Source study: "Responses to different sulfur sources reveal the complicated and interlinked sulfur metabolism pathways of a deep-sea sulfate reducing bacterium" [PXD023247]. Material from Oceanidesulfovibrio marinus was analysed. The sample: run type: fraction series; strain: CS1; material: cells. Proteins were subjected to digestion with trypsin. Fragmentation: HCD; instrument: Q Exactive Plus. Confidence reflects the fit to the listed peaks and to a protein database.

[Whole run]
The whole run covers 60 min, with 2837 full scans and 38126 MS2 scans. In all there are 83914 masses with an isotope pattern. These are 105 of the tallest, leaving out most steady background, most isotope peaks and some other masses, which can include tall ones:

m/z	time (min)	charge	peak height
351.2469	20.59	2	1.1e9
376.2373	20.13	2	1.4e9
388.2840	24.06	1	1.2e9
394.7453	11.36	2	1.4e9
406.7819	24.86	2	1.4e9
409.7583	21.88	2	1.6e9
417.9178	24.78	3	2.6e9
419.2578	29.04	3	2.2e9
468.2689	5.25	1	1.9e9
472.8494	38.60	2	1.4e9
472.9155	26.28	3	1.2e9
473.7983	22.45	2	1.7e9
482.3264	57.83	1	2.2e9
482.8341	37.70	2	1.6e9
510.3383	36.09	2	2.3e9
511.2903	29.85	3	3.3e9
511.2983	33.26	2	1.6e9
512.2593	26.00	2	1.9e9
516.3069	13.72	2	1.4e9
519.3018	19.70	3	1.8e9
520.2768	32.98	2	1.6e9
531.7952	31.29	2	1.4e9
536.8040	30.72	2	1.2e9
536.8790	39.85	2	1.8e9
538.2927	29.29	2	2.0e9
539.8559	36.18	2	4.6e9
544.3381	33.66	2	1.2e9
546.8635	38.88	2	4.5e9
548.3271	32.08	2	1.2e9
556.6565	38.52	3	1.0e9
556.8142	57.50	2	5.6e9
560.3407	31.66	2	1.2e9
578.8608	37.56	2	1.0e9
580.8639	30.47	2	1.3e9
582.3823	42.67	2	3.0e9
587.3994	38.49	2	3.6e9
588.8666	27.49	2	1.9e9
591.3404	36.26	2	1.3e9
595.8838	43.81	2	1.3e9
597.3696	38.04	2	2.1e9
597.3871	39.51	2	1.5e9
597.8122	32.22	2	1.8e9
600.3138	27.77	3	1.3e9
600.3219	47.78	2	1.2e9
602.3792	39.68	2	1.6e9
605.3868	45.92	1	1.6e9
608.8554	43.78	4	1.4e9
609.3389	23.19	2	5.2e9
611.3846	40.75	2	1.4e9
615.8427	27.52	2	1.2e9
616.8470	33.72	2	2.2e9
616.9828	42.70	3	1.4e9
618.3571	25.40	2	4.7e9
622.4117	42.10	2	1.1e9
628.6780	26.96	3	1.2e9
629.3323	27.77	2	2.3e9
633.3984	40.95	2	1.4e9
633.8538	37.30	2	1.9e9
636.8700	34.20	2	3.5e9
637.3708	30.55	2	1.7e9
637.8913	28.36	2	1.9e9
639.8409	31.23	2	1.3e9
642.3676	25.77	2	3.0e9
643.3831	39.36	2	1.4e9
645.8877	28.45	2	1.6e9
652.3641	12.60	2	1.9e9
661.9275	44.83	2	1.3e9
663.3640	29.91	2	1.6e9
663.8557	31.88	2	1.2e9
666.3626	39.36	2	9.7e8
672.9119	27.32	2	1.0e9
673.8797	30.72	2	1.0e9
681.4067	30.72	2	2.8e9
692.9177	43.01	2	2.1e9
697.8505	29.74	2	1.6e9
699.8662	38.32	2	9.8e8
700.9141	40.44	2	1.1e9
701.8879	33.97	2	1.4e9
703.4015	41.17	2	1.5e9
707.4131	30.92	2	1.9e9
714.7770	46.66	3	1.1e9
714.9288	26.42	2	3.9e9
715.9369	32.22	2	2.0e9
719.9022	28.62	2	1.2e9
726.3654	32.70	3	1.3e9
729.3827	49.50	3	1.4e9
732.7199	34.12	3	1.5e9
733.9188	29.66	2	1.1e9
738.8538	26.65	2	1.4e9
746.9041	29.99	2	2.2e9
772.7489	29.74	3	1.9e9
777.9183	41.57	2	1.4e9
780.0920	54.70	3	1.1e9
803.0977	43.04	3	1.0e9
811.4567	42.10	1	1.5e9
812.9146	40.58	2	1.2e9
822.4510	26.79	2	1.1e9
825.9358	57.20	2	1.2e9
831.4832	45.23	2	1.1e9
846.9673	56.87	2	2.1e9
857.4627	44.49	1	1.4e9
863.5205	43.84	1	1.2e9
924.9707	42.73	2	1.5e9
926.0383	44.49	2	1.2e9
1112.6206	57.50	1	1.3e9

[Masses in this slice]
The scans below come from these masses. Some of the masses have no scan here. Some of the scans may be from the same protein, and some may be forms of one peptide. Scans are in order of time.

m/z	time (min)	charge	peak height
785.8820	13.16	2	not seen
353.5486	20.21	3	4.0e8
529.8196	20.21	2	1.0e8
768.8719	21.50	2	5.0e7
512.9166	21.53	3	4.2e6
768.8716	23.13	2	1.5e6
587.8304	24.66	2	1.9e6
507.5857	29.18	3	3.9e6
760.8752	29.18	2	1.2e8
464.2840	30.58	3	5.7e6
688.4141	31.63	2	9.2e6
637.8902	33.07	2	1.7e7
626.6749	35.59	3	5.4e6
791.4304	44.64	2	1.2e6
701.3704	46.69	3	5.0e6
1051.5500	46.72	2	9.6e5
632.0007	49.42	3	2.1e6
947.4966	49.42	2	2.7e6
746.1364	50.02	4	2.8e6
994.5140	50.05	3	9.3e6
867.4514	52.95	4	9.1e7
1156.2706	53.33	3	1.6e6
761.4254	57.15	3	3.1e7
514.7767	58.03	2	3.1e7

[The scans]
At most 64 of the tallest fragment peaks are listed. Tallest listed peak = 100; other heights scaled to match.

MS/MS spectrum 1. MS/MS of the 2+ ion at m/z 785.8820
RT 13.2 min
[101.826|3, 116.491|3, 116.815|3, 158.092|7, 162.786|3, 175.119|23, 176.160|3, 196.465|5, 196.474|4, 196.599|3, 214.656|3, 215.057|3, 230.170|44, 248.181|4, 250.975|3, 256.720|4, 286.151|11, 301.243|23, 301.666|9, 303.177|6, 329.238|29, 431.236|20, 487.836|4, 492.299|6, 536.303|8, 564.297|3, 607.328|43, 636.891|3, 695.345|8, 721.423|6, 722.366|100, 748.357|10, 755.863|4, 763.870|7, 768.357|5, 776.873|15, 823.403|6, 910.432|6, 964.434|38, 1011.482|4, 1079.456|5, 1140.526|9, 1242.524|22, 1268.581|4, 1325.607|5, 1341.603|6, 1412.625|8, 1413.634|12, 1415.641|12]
Proposed sequence: (+229.16)-VYDSESTEQGAR
ID confidence: 99%
Alternative assignments: none
Fragment annotation: 230.170 [tag ion] | 607.328 [b3+] | 964.434 [y9+] | 329.238 [b1+] | 301.243 [a1+] | 175.119 [y1+] | 1242.524 [y11+] | 431.236 [y4+] | 776.873 [p-H2O++] | 286.151 [y3-NH3+] | 748.357 [y7+] | 1140.526 [b8+] | 158.092 [y1-NH3+] | 910.432 [b6+] | 823.403 [b5+] | 492.299 [b2+] | 303.177 [y3+] | 1079.456 [y10+] | 1325.607 [b10+] | 1268.581 [b9+] | 1011.482 [b7+]

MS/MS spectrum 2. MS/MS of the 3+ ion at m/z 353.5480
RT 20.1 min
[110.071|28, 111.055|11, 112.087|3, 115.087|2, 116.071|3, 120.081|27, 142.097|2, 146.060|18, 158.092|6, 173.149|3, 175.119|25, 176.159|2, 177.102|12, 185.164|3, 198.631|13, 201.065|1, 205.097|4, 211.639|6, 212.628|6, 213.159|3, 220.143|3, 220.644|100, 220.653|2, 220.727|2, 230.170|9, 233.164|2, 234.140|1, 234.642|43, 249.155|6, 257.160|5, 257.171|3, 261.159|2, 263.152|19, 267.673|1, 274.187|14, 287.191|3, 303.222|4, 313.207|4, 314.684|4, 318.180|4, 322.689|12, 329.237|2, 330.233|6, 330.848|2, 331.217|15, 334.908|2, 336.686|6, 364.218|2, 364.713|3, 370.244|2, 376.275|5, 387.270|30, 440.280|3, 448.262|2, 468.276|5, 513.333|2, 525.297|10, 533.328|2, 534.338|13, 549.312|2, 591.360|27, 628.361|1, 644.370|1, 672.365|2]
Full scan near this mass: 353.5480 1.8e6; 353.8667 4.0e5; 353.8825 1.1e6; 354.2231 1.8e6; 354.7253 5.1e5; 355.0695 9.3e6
Proposed sequence: (+229.16)-THGFLVR
ID confidence: 99%
Alternative assignments: none
Fragment annotation: 234.642 [b2++] | 387.270 [y3+] | 110.071 [H immonium] | 120.081 [F immonium] | 591.360 [y5+] | 175.119 [y1+] | 263.152 [b3++] | 331.217 [b1+] | 274.187 [y2+] | 534.338 [y4+] | 177.102 [internal GF-CO] | 525.297 [b3+] | 230.170 [tag ion] | 158.092 [y1-NH3+] | 336.686 [b4++] | 468.276 [b2+] | 257.160 [y2-NH3+] | 318.180 [internal GFL] | 303.222 [a1+] | 205.097 [internal GF] | 185.164 [internal LV-CO] | 364.713 [y6++] | 213.159 [internal LV] | 112.087 [R-NH3 immonium] | 440.280 [a2+] | 672.365 [b4+] | 370.244 [y3-NH3+] | 233.164 [internal FL-CO] | 261.159 [internal FL] | 267.673 [y4++] | 644.370 [a4+]

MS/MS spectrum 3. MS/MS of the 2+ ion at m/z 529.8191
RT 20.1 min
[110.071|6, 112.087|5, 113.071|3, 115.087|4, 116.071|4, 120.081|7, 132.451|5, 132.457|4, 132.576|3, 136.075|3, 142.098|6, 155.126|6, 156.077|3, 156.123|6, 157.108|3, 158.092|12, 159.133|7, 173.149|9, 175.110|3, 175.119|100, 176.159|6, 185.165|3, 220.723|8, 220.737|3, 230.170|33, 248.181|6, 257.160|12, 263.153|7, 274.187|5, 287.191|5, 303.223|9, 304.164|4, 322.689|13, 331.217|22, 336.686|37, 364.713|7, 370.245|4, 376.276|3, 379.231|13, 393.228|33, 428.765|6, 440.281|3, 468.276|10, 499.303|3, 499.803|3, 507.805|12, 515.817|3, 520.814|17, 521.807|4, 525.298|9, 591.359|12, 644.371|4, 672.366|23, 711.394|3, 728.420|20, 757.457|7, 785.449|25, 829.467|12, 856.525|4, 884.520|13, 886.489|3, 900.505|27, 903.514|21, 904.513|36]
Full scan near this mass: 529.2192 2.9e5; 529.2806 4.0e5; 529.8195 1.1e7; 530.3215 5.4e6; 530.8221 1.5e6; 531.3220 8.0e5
The same neutral mass as scan 2, at another charge and at about the same time. The peaks in common include that scan's b2+, b3+, b4+, b4++, y1+, y2+, y5+ and y6++.
Proposed sequence: (+229.16)-THGFLVR
ID confidence: 99%
Alternative assignments: none
Fragment annotation: 175.119 [y1+] | 336.686 [b4++] | 230.170 [tag ion] | 393.228 [b5++] | 785.449 [b5+] | 672.366 [b4+] | 331.217 [b1+] | 728.420 [y6+] | 520.814 [p-H2O++] | 884.520 [b6+] | 257.160 [y2-NH3+] | 591.359 [y5+] | 158.092 [y1-NH3+] | 468.276 [b2+] | 525.298 [b3+] | 303.223 [a1+] | 120.081 [F immonium] | 364.713 [y6++] | 757.457 [a5+] | 110.071 [H immonium] | 274.187 [y2+] | 112.087 [R-NH3 immonium] | 644.371 [a4+] | 856.525 [a6+] | 370.245 [y3-NH3+] | 711.394 [y6-NH3+] | 440.281 [a2+] | 157.108 [y1-H2O+]

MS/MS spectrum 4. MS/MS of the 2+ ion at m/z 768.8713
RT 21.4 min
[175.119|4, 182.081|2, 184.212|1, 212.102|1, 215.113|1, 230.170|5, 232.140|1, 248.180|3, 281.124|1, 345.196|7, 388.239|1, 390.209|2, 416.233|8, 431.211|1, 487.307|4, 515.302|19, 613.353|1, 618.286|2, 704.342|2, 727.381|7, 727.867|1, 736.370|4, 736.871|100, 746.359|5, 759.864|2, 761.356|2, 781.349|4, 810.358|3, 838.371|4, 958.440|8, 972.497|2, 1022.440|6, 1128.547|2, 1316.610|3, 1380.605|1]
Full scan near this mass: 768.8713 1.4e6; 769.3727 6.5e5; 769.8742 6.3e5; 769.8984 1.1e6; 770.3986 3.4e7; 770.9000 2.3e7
Proposed sequence: (+229.16)-DAVPDC(+57.02)IM(+15.99)GTGR
ID confidence: 99%
Alternative assignments: none
Fragment annotation: 736.871 [p-CH4SO++] | 515.302 [b3+] | 958.440 [y9-CH4SO+] | 416.233 [b2+] | 345.196 [b1+] | 727.381 [b5+] | 1022.440 [y9+] | 746.359 [y7-CH4SO+] | 230.170 [tag ion] | 175.119 [y1+] | 487.307 [a3+] | 810.358 [y7+] | 759.864 [p-H2O++] | 1128.547 [y11-CH4SO+] | 390.209 [y4+] | 388.239 [a2+] | 215.113 [y2-NH3+] | 232.140 [y2+]

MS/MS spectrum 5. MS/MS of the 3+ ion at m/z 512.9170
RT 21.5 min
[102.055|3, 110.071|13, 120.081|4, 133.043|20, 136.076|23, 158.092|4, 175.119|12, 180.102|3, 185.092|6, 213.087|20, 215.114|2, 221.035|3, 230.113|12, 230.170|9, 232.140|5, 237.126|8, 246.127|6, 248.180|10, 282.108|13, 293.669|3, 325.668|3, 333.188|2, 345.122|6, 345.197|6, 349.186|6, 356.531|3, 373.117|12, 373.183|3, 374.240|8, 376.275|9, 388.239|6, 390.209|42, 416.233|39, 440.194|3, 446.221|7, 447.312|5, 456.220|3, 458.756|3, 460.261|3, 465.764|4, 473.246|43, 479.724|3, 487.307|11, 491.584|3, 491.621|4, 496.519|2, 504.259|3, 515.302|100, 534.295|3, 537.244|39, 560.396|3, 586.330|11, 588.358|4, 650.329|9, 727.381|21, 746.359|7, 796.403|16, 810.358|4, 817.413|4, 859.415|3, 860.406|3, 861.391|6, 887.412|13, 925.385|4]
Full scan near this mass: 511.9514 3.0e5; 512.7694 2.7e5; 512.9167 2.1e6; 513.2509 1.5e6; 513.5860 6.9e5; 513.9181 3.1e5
Same neutral mass as scan 4, at another charge and at about the same time. Recurring here: that scan's b1+, b2+, b3+, b5+, y1+, y2+, y4+ and y7+.
Proposed sequence: (+229.16)-DAVPDC(+57.02)IM(+15.99)GTGR
ID confidence: 99%
Alternative assignments: none
Fragment annotation: 515.302 [b3+] | 473.246 [y5-CH4SO+] | 390.209 [y4+] | 537.244 [y5+] | 416.233 [b2+] | 727.381 [b5+] | 133.043 [C(cam) immonium] | 213.087 [internal PD] | 887.412 [b6+] | 373.117 [internal PDC(+57.02)] | 175.119 [y1+] | 487.307 [a3+] | 586.330 [y6-CH4SO+] | 650.329 [y6+] | 230.170 [tag ion] | 746.359 [y7-CH4SO+] | 861.391 [y8-CH4SO+] | 185.092 [internal PD-CO] | 388.239 [a2+] | 345.197 [b1+] | 232.140 [y2+] | 810.358 [y7+] | 925.385 [y8+] | 158.092 [y1-NH3+] | 859.415 [a6+] | 325.668 [y6++] | 491.584 [p-CH4SO+++] | 293.669 [y6-CH4SO++] | 373.183 [y4-NH3+] | 333.188 [y3+] | 215.114 [y2-NH3+]

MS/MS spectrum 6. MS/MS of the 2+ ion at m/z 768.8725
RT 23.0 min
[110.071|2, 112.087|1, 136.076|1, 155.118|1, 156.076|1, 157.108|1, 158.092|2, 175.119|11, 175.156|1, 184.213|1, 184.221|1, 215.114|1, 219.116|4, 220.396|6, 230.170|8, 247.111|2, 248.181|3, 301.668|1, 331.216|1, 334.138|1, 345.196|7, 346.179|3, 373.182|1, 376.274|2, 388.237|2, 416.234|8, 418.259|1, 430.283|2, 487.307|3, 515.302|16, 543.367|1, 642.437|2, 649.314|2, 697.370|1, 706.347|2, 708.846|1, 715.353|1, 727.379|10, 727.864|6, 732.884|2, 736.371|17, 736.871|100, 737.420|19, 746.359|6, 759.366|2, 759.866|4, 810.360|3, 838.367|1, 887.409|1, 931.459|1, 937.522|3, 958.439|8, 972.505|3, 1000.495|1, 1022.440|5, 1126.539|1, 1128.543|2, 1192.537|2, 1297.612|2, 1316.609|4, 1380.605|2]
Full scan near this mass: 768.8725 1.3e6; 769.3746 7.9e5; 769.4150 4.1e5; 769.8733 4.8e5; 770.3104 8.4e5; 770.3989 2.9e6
The same neutral mass as scan 5, in a different charge state, but 2 min later. Shared peaks include that scan's b1+, b2+, b3+, b5+, b6+, y1+ and y7+.
Proposed sequence: (+229.16)-DAVPDC(+57.02)IM(+15.99)GTGR
ID confidence: 99%
Alternative assignments: none
Fragment annotation: 736.871 [p-CH4SO++] | 515.302 [b3+] | 175.119 [y1+] | 727.379 [b5+] | 416.234 [b2+] | 230.170 [tag ion] | 958.439 [y9-CH4SO+] | 345.196 [b1+] | 746.359 [y7-CH4SO+] | 1022.440 [y9+] | 759.866 [p-H2O++] | 487.307 [a3+] | 972.505 [a7+] | 810.360 [y7+] | 1128.543 [y11-CH4SO+] | 388.237 [a2+] | 158.092 [y1-NH3+] | 1192.537 [y11+] | 157.108 [y1-H2O+] | 215.114 [y2-NH3+] | 1000.495 [b7+] | 112.087 [R-NH3 immonium] | 887.409 [b6+] | 373.182 [y4-NH3+]

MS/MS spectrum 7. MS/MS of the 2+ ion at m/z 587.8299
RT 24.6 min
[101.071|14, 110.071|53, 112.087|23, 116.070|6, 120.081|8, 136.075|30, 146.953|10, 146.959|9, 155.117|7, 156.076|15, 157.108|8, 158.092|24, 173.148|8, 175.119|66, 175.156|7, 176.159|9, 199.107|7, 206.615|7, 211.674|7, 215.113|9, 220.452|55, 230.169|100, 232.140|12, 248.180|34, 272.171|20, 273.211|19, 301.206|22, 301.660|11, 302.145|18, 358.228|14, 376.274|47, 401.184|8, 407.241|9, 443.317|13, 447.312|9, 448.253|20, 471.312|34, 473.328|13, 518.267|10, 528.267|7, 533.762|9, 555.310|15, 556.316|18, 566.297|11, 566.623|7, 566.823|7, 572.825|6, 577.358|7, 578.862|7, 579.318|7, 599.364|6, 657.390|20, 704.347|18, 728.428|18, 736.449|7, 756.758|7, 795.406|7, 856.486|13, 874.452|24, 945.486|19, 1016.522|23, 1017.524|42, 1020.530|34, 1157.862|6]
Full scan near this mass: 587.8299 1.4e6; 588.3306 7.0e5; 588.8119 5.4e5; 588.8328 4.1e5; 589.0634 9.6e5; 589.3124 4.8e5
Proposed sequence: (+229.16)-AGIWAQSGR
ID confidence: 99%
Alternative assignments: none
Fragment annotation: 230.169 [tag ion] | 175.119 [y1+] | 471.312 [b3+] | 874.452 [y8+] | 158.092 [y1-NH3+] | 112.087 [R-NH3 immonium] | 301.206 [b1+] | 657.390 [b4+] | 273.211 [a1+] | 302.145 [y3-NH3+] | 704.347 [y6+] | 728.428 [b5+] | 358.228 [b2+] | 101.071 [Q immonium] | 856.486 [b6+] | 443.317 [a3+] | 232.140 [y2+] | 518.267 [y5+] | 215.113 [y2-NH3+] | 157.108 [y1-H2O+] | 579.318 [p-NH3++]

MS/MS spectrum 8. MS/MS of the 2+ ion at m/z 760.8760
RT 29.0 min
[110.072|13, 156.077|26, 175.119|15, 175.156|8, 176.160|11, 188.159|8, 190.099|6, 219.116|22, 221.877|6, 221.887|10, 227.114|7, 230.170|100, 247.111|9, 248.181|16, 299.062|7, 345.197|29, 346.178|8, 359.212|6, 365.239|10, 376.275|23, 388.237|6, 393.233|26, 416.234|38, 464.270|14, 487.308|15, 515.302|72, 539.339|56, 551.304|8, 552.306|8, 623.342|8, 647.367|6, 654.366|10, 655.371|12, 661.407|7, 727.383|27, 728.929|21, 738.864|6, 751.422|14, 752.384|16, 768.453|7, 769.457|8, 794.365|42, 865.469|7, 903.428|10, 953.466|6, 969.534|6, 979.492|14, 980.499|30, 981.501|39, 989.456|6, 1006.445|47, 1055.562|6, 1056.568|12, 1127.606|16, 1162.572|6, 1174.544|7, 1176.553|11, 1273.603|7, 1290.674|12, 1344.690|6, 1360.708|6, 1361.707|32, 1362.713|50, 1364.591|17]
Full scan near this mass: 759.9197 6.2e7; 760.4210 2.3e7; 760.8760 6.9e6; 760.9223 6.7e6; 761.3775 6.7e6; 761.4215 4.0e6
Compared with scan 4, the neutral mass is about 15.99 Da lighter. Shared peaks include that scan's b1+, b2+, b3+, b5+ and y1+. Shifted by that mass: that scan's y7+ to 794.365, y9+ to 1006.445.
Proposed sequence: (+229.16)-DAVPDC(+57.02)IMGTGR
ID confidence: 90%
Alternative assignments: none
Fragment annotation: 230.170 [tag ion] | 515.302 [b3+] | 1006.445 [y9+] | 794.365 [y7+] | 416.234 [b2+] | 345.197 [b1+] | 727.383 [b5+] | 487.308 [a3+] | 175.119 [y1+] | 1176.553 [y11+] | 388.237 [a2+]

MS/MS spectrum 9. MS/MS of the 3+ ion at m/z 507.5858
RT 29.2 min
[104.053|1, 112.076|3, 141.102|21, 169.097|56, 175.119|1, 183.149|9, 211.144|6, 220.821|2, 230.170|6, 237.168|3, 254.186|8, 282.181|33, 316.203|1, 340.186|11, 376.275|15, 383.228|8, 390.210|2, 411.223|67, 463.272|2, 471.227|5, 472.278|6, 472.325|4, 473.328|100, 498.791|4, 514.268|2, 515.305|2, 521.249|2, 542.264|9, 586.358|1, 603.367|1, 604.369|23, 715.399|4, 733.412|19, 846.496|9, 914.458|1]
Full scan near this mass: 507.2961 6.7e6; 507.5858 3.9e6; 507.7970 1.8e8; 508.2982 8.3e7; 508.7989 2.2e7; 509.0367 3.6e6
Relative to scan 4, the neutral mass is about 15.99 Da lighter. Recurring here: that scan's b3+, y1+ and y4+.
Proposed sequence: (+229.16)-DAVPDC(+57.02)IMGTGR
ID confidence: 90%
Alternative assignments: none
Fragment annotation: 230.170 [tag ion] | 515.305 [b3+] | 521.249 [y5+] | 390.210 [y4+] | 175.119 [y1+] | 104.053 [M immonium]

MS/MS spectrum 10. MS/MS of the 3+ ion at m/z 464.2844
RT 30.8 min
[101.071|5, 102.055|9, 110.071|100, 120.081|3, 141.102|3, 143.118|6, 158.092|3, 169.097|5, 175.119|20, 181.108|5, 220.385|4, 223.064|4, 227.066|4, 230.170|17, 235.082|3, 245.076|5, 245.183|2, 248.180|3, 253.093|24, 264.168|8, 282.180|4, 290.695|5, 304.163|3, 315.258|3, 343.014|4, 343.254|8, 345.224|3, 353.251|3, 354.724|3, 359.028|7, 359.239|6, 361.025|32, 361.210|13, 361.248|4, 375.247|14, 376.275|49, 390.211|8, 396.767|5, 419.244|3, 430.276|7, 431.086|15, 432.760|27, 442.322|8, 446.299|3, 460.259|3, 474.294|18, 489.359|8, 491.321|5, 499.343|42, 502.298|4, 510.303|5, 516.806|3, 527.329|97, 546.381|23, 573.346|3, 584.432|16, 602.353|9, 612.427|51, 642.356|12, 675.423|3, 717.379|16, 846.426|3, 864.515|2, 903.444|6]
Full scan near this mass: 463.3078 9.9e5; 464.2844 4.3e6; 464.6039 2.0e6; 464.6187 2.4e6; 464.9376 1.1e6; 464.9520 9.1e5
Proposed sequence: (+229.16)-LVGIHDPALAR
ID confidence: 99%
Alternative assignments: none
Fragment annotation: 110.071 [H immonium] | 527.329 [y5+] | 612.427 [b4+] | 499.343 [b3+] | 432.760 [b6++] | 253.093 [internal HD] | 175.119 [y1+] | 230.170 [tag ion] | 584.432 [a4+] | 375.247 [b5++] | 642.356 [y6+] | 343.254 [b1+] | 390.211 [y7++] | 264.168 [y5++] | 442.322 [b2+] | 430.276 [y4+] | 359.239 [y3+] | 169.097 [internal PA] | 510.303 [y5-NH3+] | 282.180 [internal PAL] | 158.092 [y1-NH3+] | 315.258 [a1+] | 573.346 [b9++] | 141.102 [internal PA-CO] | 516.806 [b8++] | 864.515 [b6+]

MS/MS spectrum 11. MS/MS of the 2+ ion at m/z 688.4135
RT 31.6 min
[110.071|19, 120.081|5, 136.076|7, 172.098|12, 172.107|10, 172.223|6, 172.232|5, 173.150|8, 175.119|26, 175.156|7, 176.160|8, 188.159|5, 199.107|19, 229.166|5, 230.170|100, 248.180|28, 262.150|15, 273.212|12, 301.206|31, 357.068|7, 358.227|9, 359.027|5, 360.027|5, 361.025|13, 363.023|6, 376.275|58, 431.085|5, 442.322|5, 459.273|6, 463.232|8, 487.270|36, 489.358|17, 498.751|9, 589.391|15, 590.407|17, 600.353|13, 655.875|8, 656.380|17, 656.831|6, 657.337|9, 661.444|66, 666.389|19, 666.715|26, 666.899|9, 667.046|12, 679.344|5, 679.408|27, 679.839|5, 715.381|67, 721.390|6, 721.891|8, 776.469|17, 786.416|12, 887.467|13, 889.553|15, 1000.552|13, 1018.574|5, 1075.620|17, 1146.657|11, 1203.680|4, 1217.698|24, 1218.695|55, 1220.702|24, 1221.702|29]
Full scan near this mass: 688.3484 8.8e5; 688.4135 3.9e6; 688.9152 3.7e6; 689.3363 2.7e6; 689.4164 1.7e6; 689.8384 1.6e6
Proposed sequence: (+229.16)-AGELDATLK(+229.16)
ID confidence: 99%
Alternative assignments: none
Fragment annotation: 230.170 [tag ion] | 715.381 [b5+] | 661.444 [y4+] | 376.275 [y1+] | 487.270 [b3+] | 301.206 [b1+] | 679.408 [p-H2O++] | 1075.620 [y8+] | 489.358 [y2+] | 590.407 [y3+] | 776.469 [y5+] | 889.553 [y6+] | 600.353 [b4+] | 887.467 [b7+] | 1000.552 [b8+] | 273.212 [a1+] | 786.416 [b6+] | 358.227 [b2+] | 459.273 [a3+]

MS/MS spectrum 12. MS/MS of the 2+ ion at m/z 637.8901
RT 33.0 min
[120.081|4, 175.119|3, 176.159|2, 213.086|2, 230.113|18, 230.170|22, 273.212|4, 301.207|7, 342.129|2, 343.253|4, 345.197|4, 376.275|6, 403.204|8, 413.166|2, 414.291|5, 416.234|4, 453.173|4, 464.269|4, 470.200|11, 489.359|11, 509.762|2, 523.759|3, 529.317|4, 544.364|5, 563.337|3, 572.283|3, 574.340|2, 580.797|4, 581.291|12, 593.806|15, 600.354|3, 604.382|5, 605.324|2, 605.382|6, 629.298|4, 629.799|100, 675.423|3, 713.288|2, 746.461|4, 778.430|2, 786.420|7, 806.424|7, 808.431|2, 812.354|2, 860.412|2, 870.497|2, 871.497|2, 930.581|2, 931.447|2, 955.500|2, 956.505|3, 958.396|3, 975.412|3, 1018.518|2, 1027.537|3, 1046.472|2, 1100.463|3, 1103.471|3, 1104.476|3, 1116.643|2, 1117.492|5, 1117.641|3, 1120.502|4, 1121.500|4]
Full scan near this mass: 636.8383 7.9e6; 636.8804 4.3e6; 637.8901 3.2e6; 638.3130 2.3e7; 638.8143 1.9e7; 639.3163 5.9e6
Proposed sequence: (+229.16)-DALAADLK(+229.16)
ID confidence: 90%
Alternative assignments: none
Fragment annotation: 230.170 [tag ion] | 489.359 [y2+] | 786.420 [b6+] | 376.275 [y1+] | 604.382 [y3+] | 529.317 [b3+] | 416.234 [b2+] | 345.197 [b1+] | 746.461 [y5+] | 600.354 [b4+] | 675.423 [y4+] | 930.581 [y7+]

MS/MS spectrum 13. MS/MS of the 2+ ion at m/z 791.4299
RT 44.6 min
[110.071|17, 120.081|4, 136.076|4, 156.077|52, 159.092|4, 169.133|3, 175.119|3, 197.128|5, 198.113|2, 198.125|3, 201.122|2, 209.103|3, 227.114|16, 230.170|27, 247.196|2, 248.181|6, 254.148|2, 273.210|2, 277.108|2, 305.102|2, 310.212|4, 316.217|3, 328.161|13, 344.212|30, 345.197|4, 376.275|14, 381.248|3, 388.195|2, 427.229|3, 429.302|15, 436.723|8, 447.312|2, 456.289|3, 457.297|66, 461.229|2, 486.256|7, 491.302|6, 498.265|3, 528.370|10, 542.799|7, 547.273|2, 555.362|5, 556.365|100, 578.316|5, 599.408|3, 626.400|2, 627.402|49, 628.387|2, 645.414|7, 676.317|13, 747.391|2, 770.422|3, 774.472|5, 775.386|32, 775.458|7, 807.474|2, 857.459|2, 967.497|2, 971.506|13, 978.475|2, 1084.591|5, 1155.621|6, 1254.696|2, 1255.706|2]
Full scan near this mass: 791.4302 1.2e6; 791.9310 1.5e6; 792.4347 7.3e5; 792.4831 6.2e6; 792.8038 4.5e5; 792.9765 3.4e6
Proposed sequence: (+229.16)-DMAEVPVIAVTAH
ID confidence: 99%
Alternative assignments: none
Fragment annotation: 156.077 [y1+] | 775.386 [b5+] | 230.170 [tag ion] | 110.071 [H immonium] | 227.114 [y2+] | 971.506 [b7+] | 328.161 [y3+] | 676.317 [b4+] | 1155.621 [b9+] | 1084.591 [b8+] | 310.212 [internal PVI] | 345.197 [b1+] | 381.248 [internal PVIA] | 498.265 [y5+] | 427.229 [y4+] | 209.103 [y2-H2O+] | 747.391 [a5+] | 1255.706 [b10+ isotope] | 547.273 [b3+] | 1254.696 [b10+] | 807.474 [y8+]

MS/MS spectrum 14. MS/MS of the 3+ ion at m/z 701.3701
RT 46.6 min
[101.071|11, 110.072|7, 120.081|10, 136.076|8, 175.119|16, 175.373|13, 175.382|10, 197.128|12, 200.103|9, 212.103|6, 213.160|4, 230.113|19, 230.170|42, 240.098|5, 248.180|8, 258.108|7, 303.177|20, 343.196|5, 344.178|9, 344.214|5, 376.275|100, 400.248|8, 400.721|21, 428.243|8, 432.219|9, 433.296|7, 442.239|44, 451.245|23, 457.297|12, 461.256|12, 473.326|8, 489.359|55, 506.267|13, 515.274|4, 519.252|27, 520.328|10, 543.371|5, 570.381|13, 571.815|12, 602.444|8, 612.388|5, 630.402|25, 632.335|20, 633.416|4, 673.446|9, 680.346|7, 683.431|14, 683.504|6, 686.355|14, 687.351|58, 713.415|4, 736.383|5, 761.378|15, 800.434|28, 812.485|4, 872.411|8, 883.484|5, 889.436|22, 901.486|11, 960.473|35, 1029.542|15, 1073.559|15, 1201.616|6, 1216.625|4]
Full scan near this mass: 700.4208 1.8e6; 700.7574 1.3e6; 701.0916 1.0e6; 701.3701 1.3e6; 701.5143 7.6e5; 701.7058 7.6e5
Proposed sequence: (+229.16)-SSGPELTQLAQELSEQR
ID confidence: 99%
Alternative assignments: none
Fragment annotation: 687.351 [b5+] | 230.170 [tag ion] | 960.473 [y8+] | 800.434 [b6+] | 519.252 [y4+] | 889.436 [y7+] | 632.335 [y5+] | 303.177 [y2+] | 175.119 [y1+] | 1029.542 [b8+] | 761.378 [y6+] | 1073.559 [y9+] | 461.256 [b3+] | 901.486 [b7+] | 101.071 [Q immonium] | 432.219 [y3+] | 872.411 [y7-NH3+] | 1201.616 [y10+] | 343.196 [internal LTQ]

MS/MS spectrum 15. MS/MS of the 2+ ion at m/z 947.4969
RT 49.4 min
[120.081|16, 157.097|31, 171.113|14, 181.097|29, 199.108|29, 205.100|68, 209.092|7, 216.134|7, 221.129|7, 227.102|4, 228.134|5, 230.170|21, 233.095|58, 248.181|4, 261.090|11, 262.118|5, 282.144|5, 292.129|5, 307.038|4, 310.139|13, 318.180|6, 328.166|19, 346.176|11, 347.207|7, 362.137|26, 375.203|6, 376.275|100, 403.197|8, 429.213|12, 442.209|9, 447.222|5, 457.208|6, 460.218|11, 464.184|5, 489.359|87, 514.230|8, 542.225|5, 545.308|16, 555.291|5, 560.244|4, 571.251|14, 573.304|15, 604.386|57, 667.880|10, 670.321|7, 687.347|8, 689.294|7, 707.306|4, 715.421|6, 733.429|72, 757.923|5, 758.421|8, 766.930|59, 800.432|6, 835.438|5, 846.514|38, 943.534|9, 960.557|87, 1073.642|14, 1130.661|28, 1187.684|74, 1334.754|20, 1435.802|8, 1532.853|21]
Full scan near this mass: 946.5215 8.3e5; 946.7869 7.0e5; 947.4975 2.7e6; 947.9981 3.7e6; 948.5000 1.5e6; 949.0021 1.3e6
Proposed sequence: TMEPTFGGINLEDIK(+229.16)
ID confidence: 99%
Alternative assignments: none
Fragment annotation: 376.275 [y1+] | 960.557 [y6+] | 489.359 [y2+] | 1187.684 [y9+] | 733.429 [y4+] | 205.100 [a2+] | 766.930 [y12++] | 233.095 [b2+] | 604.386 [y3+] | 846.514 [y5+] | 181.097 [internal PT-H2O] | 199.108 [internal PT] | 1130.661 [y8+] | 362.137 [b3+] | 1532.853 [y12+] | 230.170 [tag ion] | 1334.754 [y10+] | 328.166 [internal PTF-H2O] | 120.081 [F immonium] | 573.304 [internal PTFGGI] | 1073.642 [y7+] | 171.113 [internal GI] | 261.090 [internal ME] | 346.176 [internal PTF] | 460.218 [internal PTFGG] | 667.880 [y10++] | 943.534 [y6-NH3+] | 1435.802 [y11+] | 403.197 [internal PTFG] | 758.421 [y12-NH3++] | 689.294 [b6-H2O+] | 209.092 [internal EP-H2O] | 715.421 [y4-H2O+] | 375.203 [internal FGGI] | 262.118 [internal FGG] | 542.225 [b5-H2O+] | 757.923 [y12-H2O++] | 228.134 [internal IN] | 227.102 [internal EP] | 560.244 [b5+] | 707.306 [b6+]

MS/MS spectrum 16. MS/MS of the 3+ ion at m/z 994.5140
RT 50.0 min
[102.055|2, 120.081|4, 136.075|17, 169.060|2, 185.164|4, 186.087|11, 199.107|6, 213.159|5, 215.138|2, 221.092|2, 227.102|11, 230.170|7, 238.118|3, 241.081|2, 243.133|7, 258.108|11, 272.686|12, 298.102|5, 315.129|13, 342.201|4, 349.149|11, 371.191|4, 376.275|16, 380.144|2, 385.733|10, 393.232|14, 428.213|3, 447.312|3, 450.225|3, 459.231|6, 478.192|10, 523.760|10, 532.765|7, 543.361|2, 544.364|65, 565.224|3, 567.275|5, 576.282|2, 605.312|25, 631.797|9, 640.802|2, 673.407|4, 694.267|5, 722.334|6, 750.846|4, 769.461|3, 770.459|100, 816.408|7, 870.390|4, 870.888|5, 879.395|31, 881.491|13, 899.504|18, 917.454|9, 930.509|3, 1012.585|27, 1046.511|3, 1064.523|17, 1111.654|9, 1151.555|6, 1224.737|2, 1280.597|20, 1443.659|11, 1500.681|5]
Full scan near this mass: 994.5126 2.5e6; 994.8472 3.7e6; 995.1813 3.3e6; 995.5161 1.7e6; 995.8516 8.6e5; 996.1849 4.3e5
Proposed sequence: (+229.16)-YPDPNTFSEYGQELVIEPEPAK(+229.16)
ID confidence: 99%
Alternative assignments: none
Fragment annotation: 770.459 [y5+] | 544.364 [y3+] | 1012.585 [y7+] | 605.312 [b3+] | 1280.597 [b9+] | 899.504 [y6+] | 1064.523 [b7+] | 136.075 [Y immonium] | 376.275 [y1+] | 393.232 [b1+] | 315.129 [internal GQE] | 881.491 [y6-H2O+] | 272.686 [y3++] | 349.149 [internal YGQ] | 186.087 [internal GQ] | 227.102 [internal EP] | 1443.659 [b10+] | 258.108 [internal QE] | 478.192 [internal EYGQ] | 385.733 [y5++] | 1111.654 [y8+] | 917.454 [b6+] | 243.133 [internal EL] | 230.170 [tag ion] | 816.408 [b5+] | 1151.555 [b8+] | 199.107 [internal EP-CO] | 1500.681 [b11+] | 213.159 [internal LV] | 185.164 [internal LV-CO] | 120.081 [F immonium] | 673.407 [y4+] | 371.191 [internal QEL] | 342.201 [internal ELV] | 447.312 [y2+] | 428.213 [internal GQEL] | 1046.511 [b7-H2O+] | 102.055 [E immonium] | 221.092 [internal YG] | 1224.737 [y9+] | 380.144 [internal SEY] | 215.138 [internal EL-CO]

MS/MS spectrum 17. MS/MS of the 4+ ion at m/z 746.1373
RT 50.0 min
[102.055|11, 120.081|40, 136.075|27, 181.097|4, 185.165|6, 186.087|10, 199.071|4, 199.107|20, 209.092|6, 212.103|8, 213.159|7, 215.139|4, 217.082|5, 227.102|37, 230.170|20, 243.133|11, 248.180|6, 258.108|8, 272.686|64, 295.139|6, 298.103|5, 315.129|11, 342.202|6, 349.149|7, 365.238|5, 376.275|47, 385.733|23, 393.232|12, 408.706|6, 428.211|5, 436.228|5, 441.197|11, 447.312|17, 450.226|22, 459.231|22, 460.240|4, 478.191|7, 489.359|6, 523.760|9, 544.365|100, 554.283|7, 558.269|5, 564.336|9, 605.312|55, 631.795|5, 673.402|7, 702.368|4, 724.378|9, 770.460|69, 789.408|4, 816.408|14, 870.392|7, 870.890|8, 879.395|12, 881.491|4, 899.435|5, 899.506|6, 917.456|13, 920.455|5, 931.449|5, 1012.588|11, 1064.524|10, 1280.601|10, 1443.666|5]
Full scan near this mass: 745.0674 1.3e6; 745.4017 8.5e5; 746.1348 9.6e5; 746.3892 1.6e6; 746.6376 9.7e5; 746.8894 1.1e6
Same neutral mass as scan 16, at another charge and at about the same time. Shared peaks include that scan's y2+, y3+, y3++, y4+, y5+, y5++, y6+ and y7+.
Proposed sequence: (+229.16)-YPDPNTFSEYGQELVIEPEPAK(+229.16)
ID confidence: 99%
Alternative assignments: none
Fragment annotation: 544.365 [y3+] | 770.460 [y5+] | 272.686 [y3++] | 605.312 [b3+] | 376.275 [y1+] | 120.081 [F immonium] | 227.102 [internal EP] | 136.075 [Y immonium] | 385.733 [y5++] | 230.170 [tag ion] | 199.107 [internal EP-CO] | 447.312 [y2+] | 816.408 [b5+] | 917.456 [b6+] | 393.232 [b1+] | 102.055 [E immonium] | 243.133 [internal EL] | 1012.588 [y7+] | 315.129 [internal GQE] | 186.087 [internal GQ] | 1064.524 [b7+] | 1280.601 [b9+] | 258.108 [internal QE] | 212.103 [internal PN] | 213.159 [internal LV] | 478.191 [internal EYGQ] | 349.149 [internal YGQ] | 673.402 [y4+] | 185.165 [internal LV-CO] | 342.202 [internal ELV] | 899.506 [y6+] | 209.092 [internal EP-H2O] | 217.082 [internal SE] | 428.211 [internal GQEL] | 365.238 [a1+] | 1443.666 [b10+] | 881.491 [y6-H2O+] | 215.139 [internal EL-CO] | 199.071 [internal SE-H2O] | 702.368 [b4+]

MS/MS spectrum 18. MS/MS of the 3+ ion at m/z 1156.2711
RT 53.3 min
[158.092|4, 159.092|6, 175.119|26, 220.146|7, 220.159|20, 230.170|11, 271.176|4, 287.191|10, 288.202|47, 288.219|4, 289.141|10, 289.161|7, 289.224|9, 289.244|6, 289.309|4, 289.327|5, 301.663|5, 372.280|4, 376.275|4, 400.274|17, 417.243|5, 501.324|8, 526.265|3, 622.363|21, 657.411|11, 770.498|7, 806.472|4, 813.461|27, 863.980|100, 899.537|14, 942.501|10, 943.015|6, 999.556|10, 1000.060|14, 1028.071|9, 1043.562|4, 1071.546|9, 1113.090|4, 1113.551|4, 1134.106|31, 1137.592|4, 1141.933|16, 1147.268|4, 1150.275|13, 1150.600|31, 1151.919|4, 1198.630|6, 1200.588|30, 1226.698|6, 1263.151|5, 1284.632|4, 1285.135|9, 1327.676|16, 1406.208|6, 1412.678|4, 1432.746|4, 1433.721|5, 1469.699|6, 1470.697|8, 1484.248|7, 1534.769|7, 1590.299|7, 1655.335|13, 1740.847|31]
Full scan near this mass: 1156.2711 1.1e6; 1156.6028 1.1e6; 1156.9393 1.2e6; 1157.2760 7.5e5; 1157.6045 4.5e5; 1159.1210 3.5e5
Proposed sequence: (+229.16)-GLTGVLESTRPASLDTGLGPDEEEPLWEIR
ID confidence: 99%
Alternative assignments: none
Fragment annotation: 863.980 [b15++] | 288.202 [y2+] | 1150.600 [p-NH3+++] | 1740.847 [y15+] | 1134.106 [b21++] | 1200.588 [y9+] | 813.461 [y6+] | 175.119 [y1+] | 622.363 [b10++] | 400.274 [b2+] | 1327.676 [b24++] | 1000.060 [b18++ isotope] | 899.537 [b7+] | 1150.275 [p-H2O+++] | 230.170 [tag ion] | 657.411 [b5+] | 942.501 [y7+] | 999.556 [b18++] | 287.191 [b1+] | 1285.135 [y23++ isotope] | 1028.071 [b19++] | 1071.546 [y8+] | 501.324 [b3+] | 1470.697 [y12+ isotope] | 770.498 [b6+] | 1590.299 [b28++] | 1469.699 [y12+] | 1198.630 [b22++] | 159.092 [W immonium] | 1226.698 [b10-NH3+] | 943.015 [b17++] | 417.243 [y3+] | 1263.151 [b23++] | 1412.678 [y11+] | 158.092 [y1-NH3+] | 806.472 [b14++] | 1284.632 [y23++] | 372.280 [a2+] | 1432.746 [b26++] | 271.176 [y2-NH3+] | 526.265 [internal EPLW]

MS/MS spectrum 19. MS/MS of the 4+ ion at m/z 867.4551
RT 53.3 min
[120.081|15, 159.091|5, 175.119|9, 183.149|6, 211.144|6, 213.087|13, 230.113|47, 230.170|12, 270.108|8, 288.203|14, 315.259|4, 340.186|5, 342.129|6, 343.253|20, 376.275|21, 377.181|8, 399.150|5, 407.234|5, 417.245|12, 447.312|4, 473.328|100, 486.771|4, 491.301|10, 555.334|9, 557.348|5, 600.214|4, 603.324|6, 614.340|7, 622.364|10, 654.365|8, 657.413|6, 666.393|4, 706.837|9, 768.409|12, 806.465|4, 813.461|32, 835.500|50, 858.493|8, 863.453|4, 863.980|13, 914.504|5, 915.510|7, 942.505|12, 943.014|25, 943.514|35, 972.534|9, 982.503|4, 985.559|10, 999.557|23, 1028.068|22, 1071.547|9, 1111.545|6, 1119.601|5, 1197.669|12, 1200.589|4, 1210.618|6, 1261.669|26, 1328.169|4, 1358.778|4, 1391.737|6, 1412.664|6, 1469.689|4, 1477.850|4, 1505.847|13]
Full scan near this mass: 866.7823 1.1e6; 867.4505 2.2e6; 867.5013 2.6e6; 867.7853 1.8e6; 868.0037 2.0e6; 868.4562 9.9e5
The same neutral mass as scan 18, in a different charge state and at about the same time. Shared peaks include scan 18's y2+, y3+, y6+, y7+, y8+, y9+, y11+ and y12+.
Proposed sequence: (+229.16)-GLTGVLESTRPASLDTGLGPDEEEPLWEIR
ID confidence: 98%
Alternative assignments: none
Fragment annotation: 473.328 [a3+] | 943.514 [b17++ isotope] | 813.461 [y6+] | 943.014 [b17++] | 999.557 [b18++] | 1028.068 [b19++] | 288.203 [y2+] | 863.980 [b15++] | 213.087 [internal PD] | 230.170 [tag ion] | 942.505 [y7+] | 417.245 [y3+] | 622.364 [b10++] | 706.837 [y11++] | 175.119 [y1+] | 1071.547 [y8+] | 270.108 [internal GPD] | 657.413 [b5+] | 603.324 [y4+] | 211.144 [internal PL] | 1412.664 [y11+] | 183.149 [internal PL-CO] | 342.129 [internal PDE] | 340.186 [internal EPL] | 159.091 [W immonium] | 407.234 [y6++] | 399.150 [internal GPDE] | 914.504 [b16++] | 806.465 [b14++] | 1200.589 [y9+] | 1469.689 [y12+] | 600.214 [internal PDEEE]
Another precursor seems to contribute: (+229.16)-VIDGPFGGFNGVVEDVNYDK(+229.16), charge 3, m/z 867.12; its peaks: 376.275 [y1+] | 491.301 [y2+] | 557.348 [b3+] | 654.365 [y3+] | 768.409 [y4+] | 858.493 [b6+] | 915.510 [b7+] | 972.534 [b8+] | 982.503 [y6+] | 1111.545 [y7+] | 1119.601 [b9+] | 1210.618 [y8+]

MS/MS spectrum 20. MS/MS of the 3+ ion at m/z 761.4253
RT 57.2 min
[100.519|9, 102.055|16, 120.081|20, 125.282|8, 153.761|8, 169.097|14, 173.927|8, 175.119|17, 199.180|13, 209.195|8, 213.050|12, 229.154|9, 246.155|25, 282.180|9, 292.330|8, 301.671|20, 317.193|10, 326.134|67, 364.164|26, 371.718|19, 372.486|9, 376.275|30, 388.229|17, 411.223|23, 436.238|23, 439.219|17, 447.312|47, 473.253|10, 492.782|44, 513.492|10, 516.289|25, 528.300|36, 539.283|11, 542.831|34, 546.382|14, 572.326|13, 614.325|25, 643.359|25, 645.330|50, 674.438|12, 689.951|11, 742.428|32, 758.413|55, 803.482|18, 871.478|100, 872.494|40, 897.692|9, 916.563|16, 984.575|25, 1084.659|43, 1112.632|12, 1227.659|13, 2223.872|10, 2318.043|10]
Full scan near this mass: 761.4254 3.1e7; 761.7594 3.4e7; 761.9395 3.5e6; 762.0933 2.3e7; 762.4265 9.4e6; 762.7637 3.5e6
Proposed sequence: (+229.16)-QDVAVELADGALLIEQAAAR
ID confidence: 99%
Alternative assignments: none
Fragment annotation: 871.478 [b6+] | 758.413 [y7+] | 645.330 [y6+] | 742.428 [b5+] | 643.359 [b4+] | 516.289 [y5+] | 246.155 [y2+] | 175.119 [y1+] | 388.229 [y4+] | 102.055 [E immonium] | 572.326 [b3+] | 1112.632 [y11+] | 473.253 [b2+] | 317.193 [y3+]

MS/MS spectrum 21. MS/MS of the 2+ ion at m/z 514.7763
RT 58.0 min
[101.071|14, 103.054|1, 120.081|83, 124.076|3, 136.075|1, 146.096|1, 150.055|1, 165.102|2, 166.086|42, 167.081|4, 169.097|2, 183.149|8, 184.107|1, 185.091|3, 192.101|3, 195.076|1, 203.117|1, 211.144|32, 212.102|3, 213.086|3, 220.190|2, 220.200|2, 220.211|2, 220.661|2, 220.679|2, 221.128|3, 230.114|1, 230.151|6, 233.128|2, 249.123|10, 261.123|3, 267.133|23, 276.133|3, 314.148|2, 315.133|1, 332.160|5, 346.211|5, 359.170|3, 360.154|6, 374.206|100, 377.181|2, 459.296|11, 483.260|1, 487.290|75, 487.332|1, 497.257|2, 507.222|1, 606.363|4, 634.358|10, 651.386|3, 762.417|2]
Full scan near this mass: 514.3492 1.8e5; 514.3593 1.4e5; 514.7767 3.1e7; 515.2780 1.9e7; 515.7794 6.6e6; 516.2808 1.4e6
Proposed sequence: unidentified

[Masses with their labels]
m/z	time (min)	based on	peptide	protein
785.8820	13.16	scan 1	(+229.16)-VYDSESTEQGAR	Leucine-binding protein domain-containing protein (A0ABX6NLC4)
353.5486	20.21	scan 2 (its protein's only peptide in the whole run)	(+229.16)-THGFLVR	rpmH (rests on one peptide)
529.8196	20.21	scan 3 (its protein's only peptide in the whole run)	(+229.16)-THGFLVR	rpmH (rests on one peptide)
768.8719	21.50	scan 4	(+229.16)-DAVPDC(+57.02)IM(+15.99)GTGR	Malate dehydrogenase (A0A6P1ZBZ7)
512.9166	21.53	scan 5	(+229.16)-DAVPDC(+57.02)IM(+15.99)GTGR	Malate dehydrogenase (A0A6P1ZBZ7)
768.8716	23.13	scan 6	(+229.16)-DAVPDC(+57.02)IM(+15.99)GTGR	Malate dehydrogenase (A0A6P1ZBZ7)
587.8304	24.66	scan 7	(+229.16)-AGIWAQSGR	Leucine-binding protein domain-containing protein (A0ABX6NLC4)
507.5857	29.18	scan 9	(+229.16)-DAVPDC(+57.02)IMGTGR	Malate dehydrogenase (A0A6P1ZBZ7)
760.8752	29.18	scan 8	(+229.16)-DAVPDC(+57.02)IMGTGR	Malate dehydrogenase (A0A6P1ZBZ7)
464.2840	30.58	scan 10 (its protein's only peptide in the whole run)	(+229.16)-LVGIHDPALAR	corA (rests on one peptide)
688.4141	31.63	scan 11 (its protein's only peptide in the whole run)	(+229.16)-AGELDATLK(+229.16)	Glycosyltransferase family 2 protein (A0ABX6NDY6) (rests on one peptide)
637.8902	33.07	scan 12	(+229.16)-DALAADLK(+229.16)	FAD-binding protein (A0A6P1ZKQ7)
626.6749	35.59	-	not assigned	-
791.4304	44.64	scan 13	(+229.16)-DMAEVPVIAVTAH	histidine kinase (A0ABX6NEC5)
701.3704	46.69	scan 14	(+229.16)-SSGPELTQLAQELSEQR	histidine kinase (A0ABX6NEC5)
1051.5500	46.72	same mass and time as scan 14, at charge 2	(+229.16)-SSGPELTQLAQELSEQR	histidine kinase (A0ABX6NEC5)
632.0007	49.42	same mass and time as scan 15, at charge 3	TMEPTFGGINLEDIK(+229.16)	Malate dehydrogenase (A0A6P1ZBZ7)
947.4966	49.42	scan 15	TMEPTFGGINLEDIK(+229.16)	Malate dehydrogenase (A0A6P1ZBZ7)
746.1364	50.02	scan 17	(+229.16)-YPDPNTFSEYGQELVIEPEPAK(+229.16)	glgE
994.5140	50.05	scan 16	(+229.16)-YPDPNTFSEYGQELVIEPEPAK(+229.16)	glgE
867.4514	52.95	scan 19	(+229.16)-GLTGVLESTRPASLDTGLGPDEEEPLWEIR	FAD-binding protein (A0A6P1ZKQ7)
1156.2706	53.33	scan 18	(+229.16)-GLTGVLESTRPASLDTGLGPDEEEPLWEIR	FAD-binding protein (A0A6P1ZKQ7)
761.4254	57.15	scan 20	(+229.16)-QDVAVELADGALLIEQAAAR	glgE
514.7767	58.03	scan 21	not assigned	-

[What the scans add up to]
- Scans 1 and 7: 2 peptides of Leucine-binding protein domain-containing protein (E8L03_19235, A0ABX6NLC4). These scans cover residues 77-85 and 119-130 of its 437 residues.
- Scans 4, 5, 6, 8, 9 and 15: 2 peptides of Malate dehydrogenase (DQK91_21620, A0A6P1ZBZ7). These scans cover residues 125-139 and 297-308 of its 436 residues.
- Scans 12, 18 and 19: 2 peptides of FAD-binding protein (DQK91_00165, A0A6P1ZKQ7). These scans cover residues 293-330 of its 465 residues.
- Scans 13 and 14: 2 peptides of histidine kinase (E8L03_08455, A0ABX6NEC5). These scans cover residues 29-45 and 823-835 of its 997 residues.
- Scans 16, 17 and 20: 2 peptides of Alpha-1,4-glucan:maltose-1-phosphate maltosyltransferase (glgE, A0ABX6NFE2). These scans cover residues 111-130 and 171-192 of its 664 residues.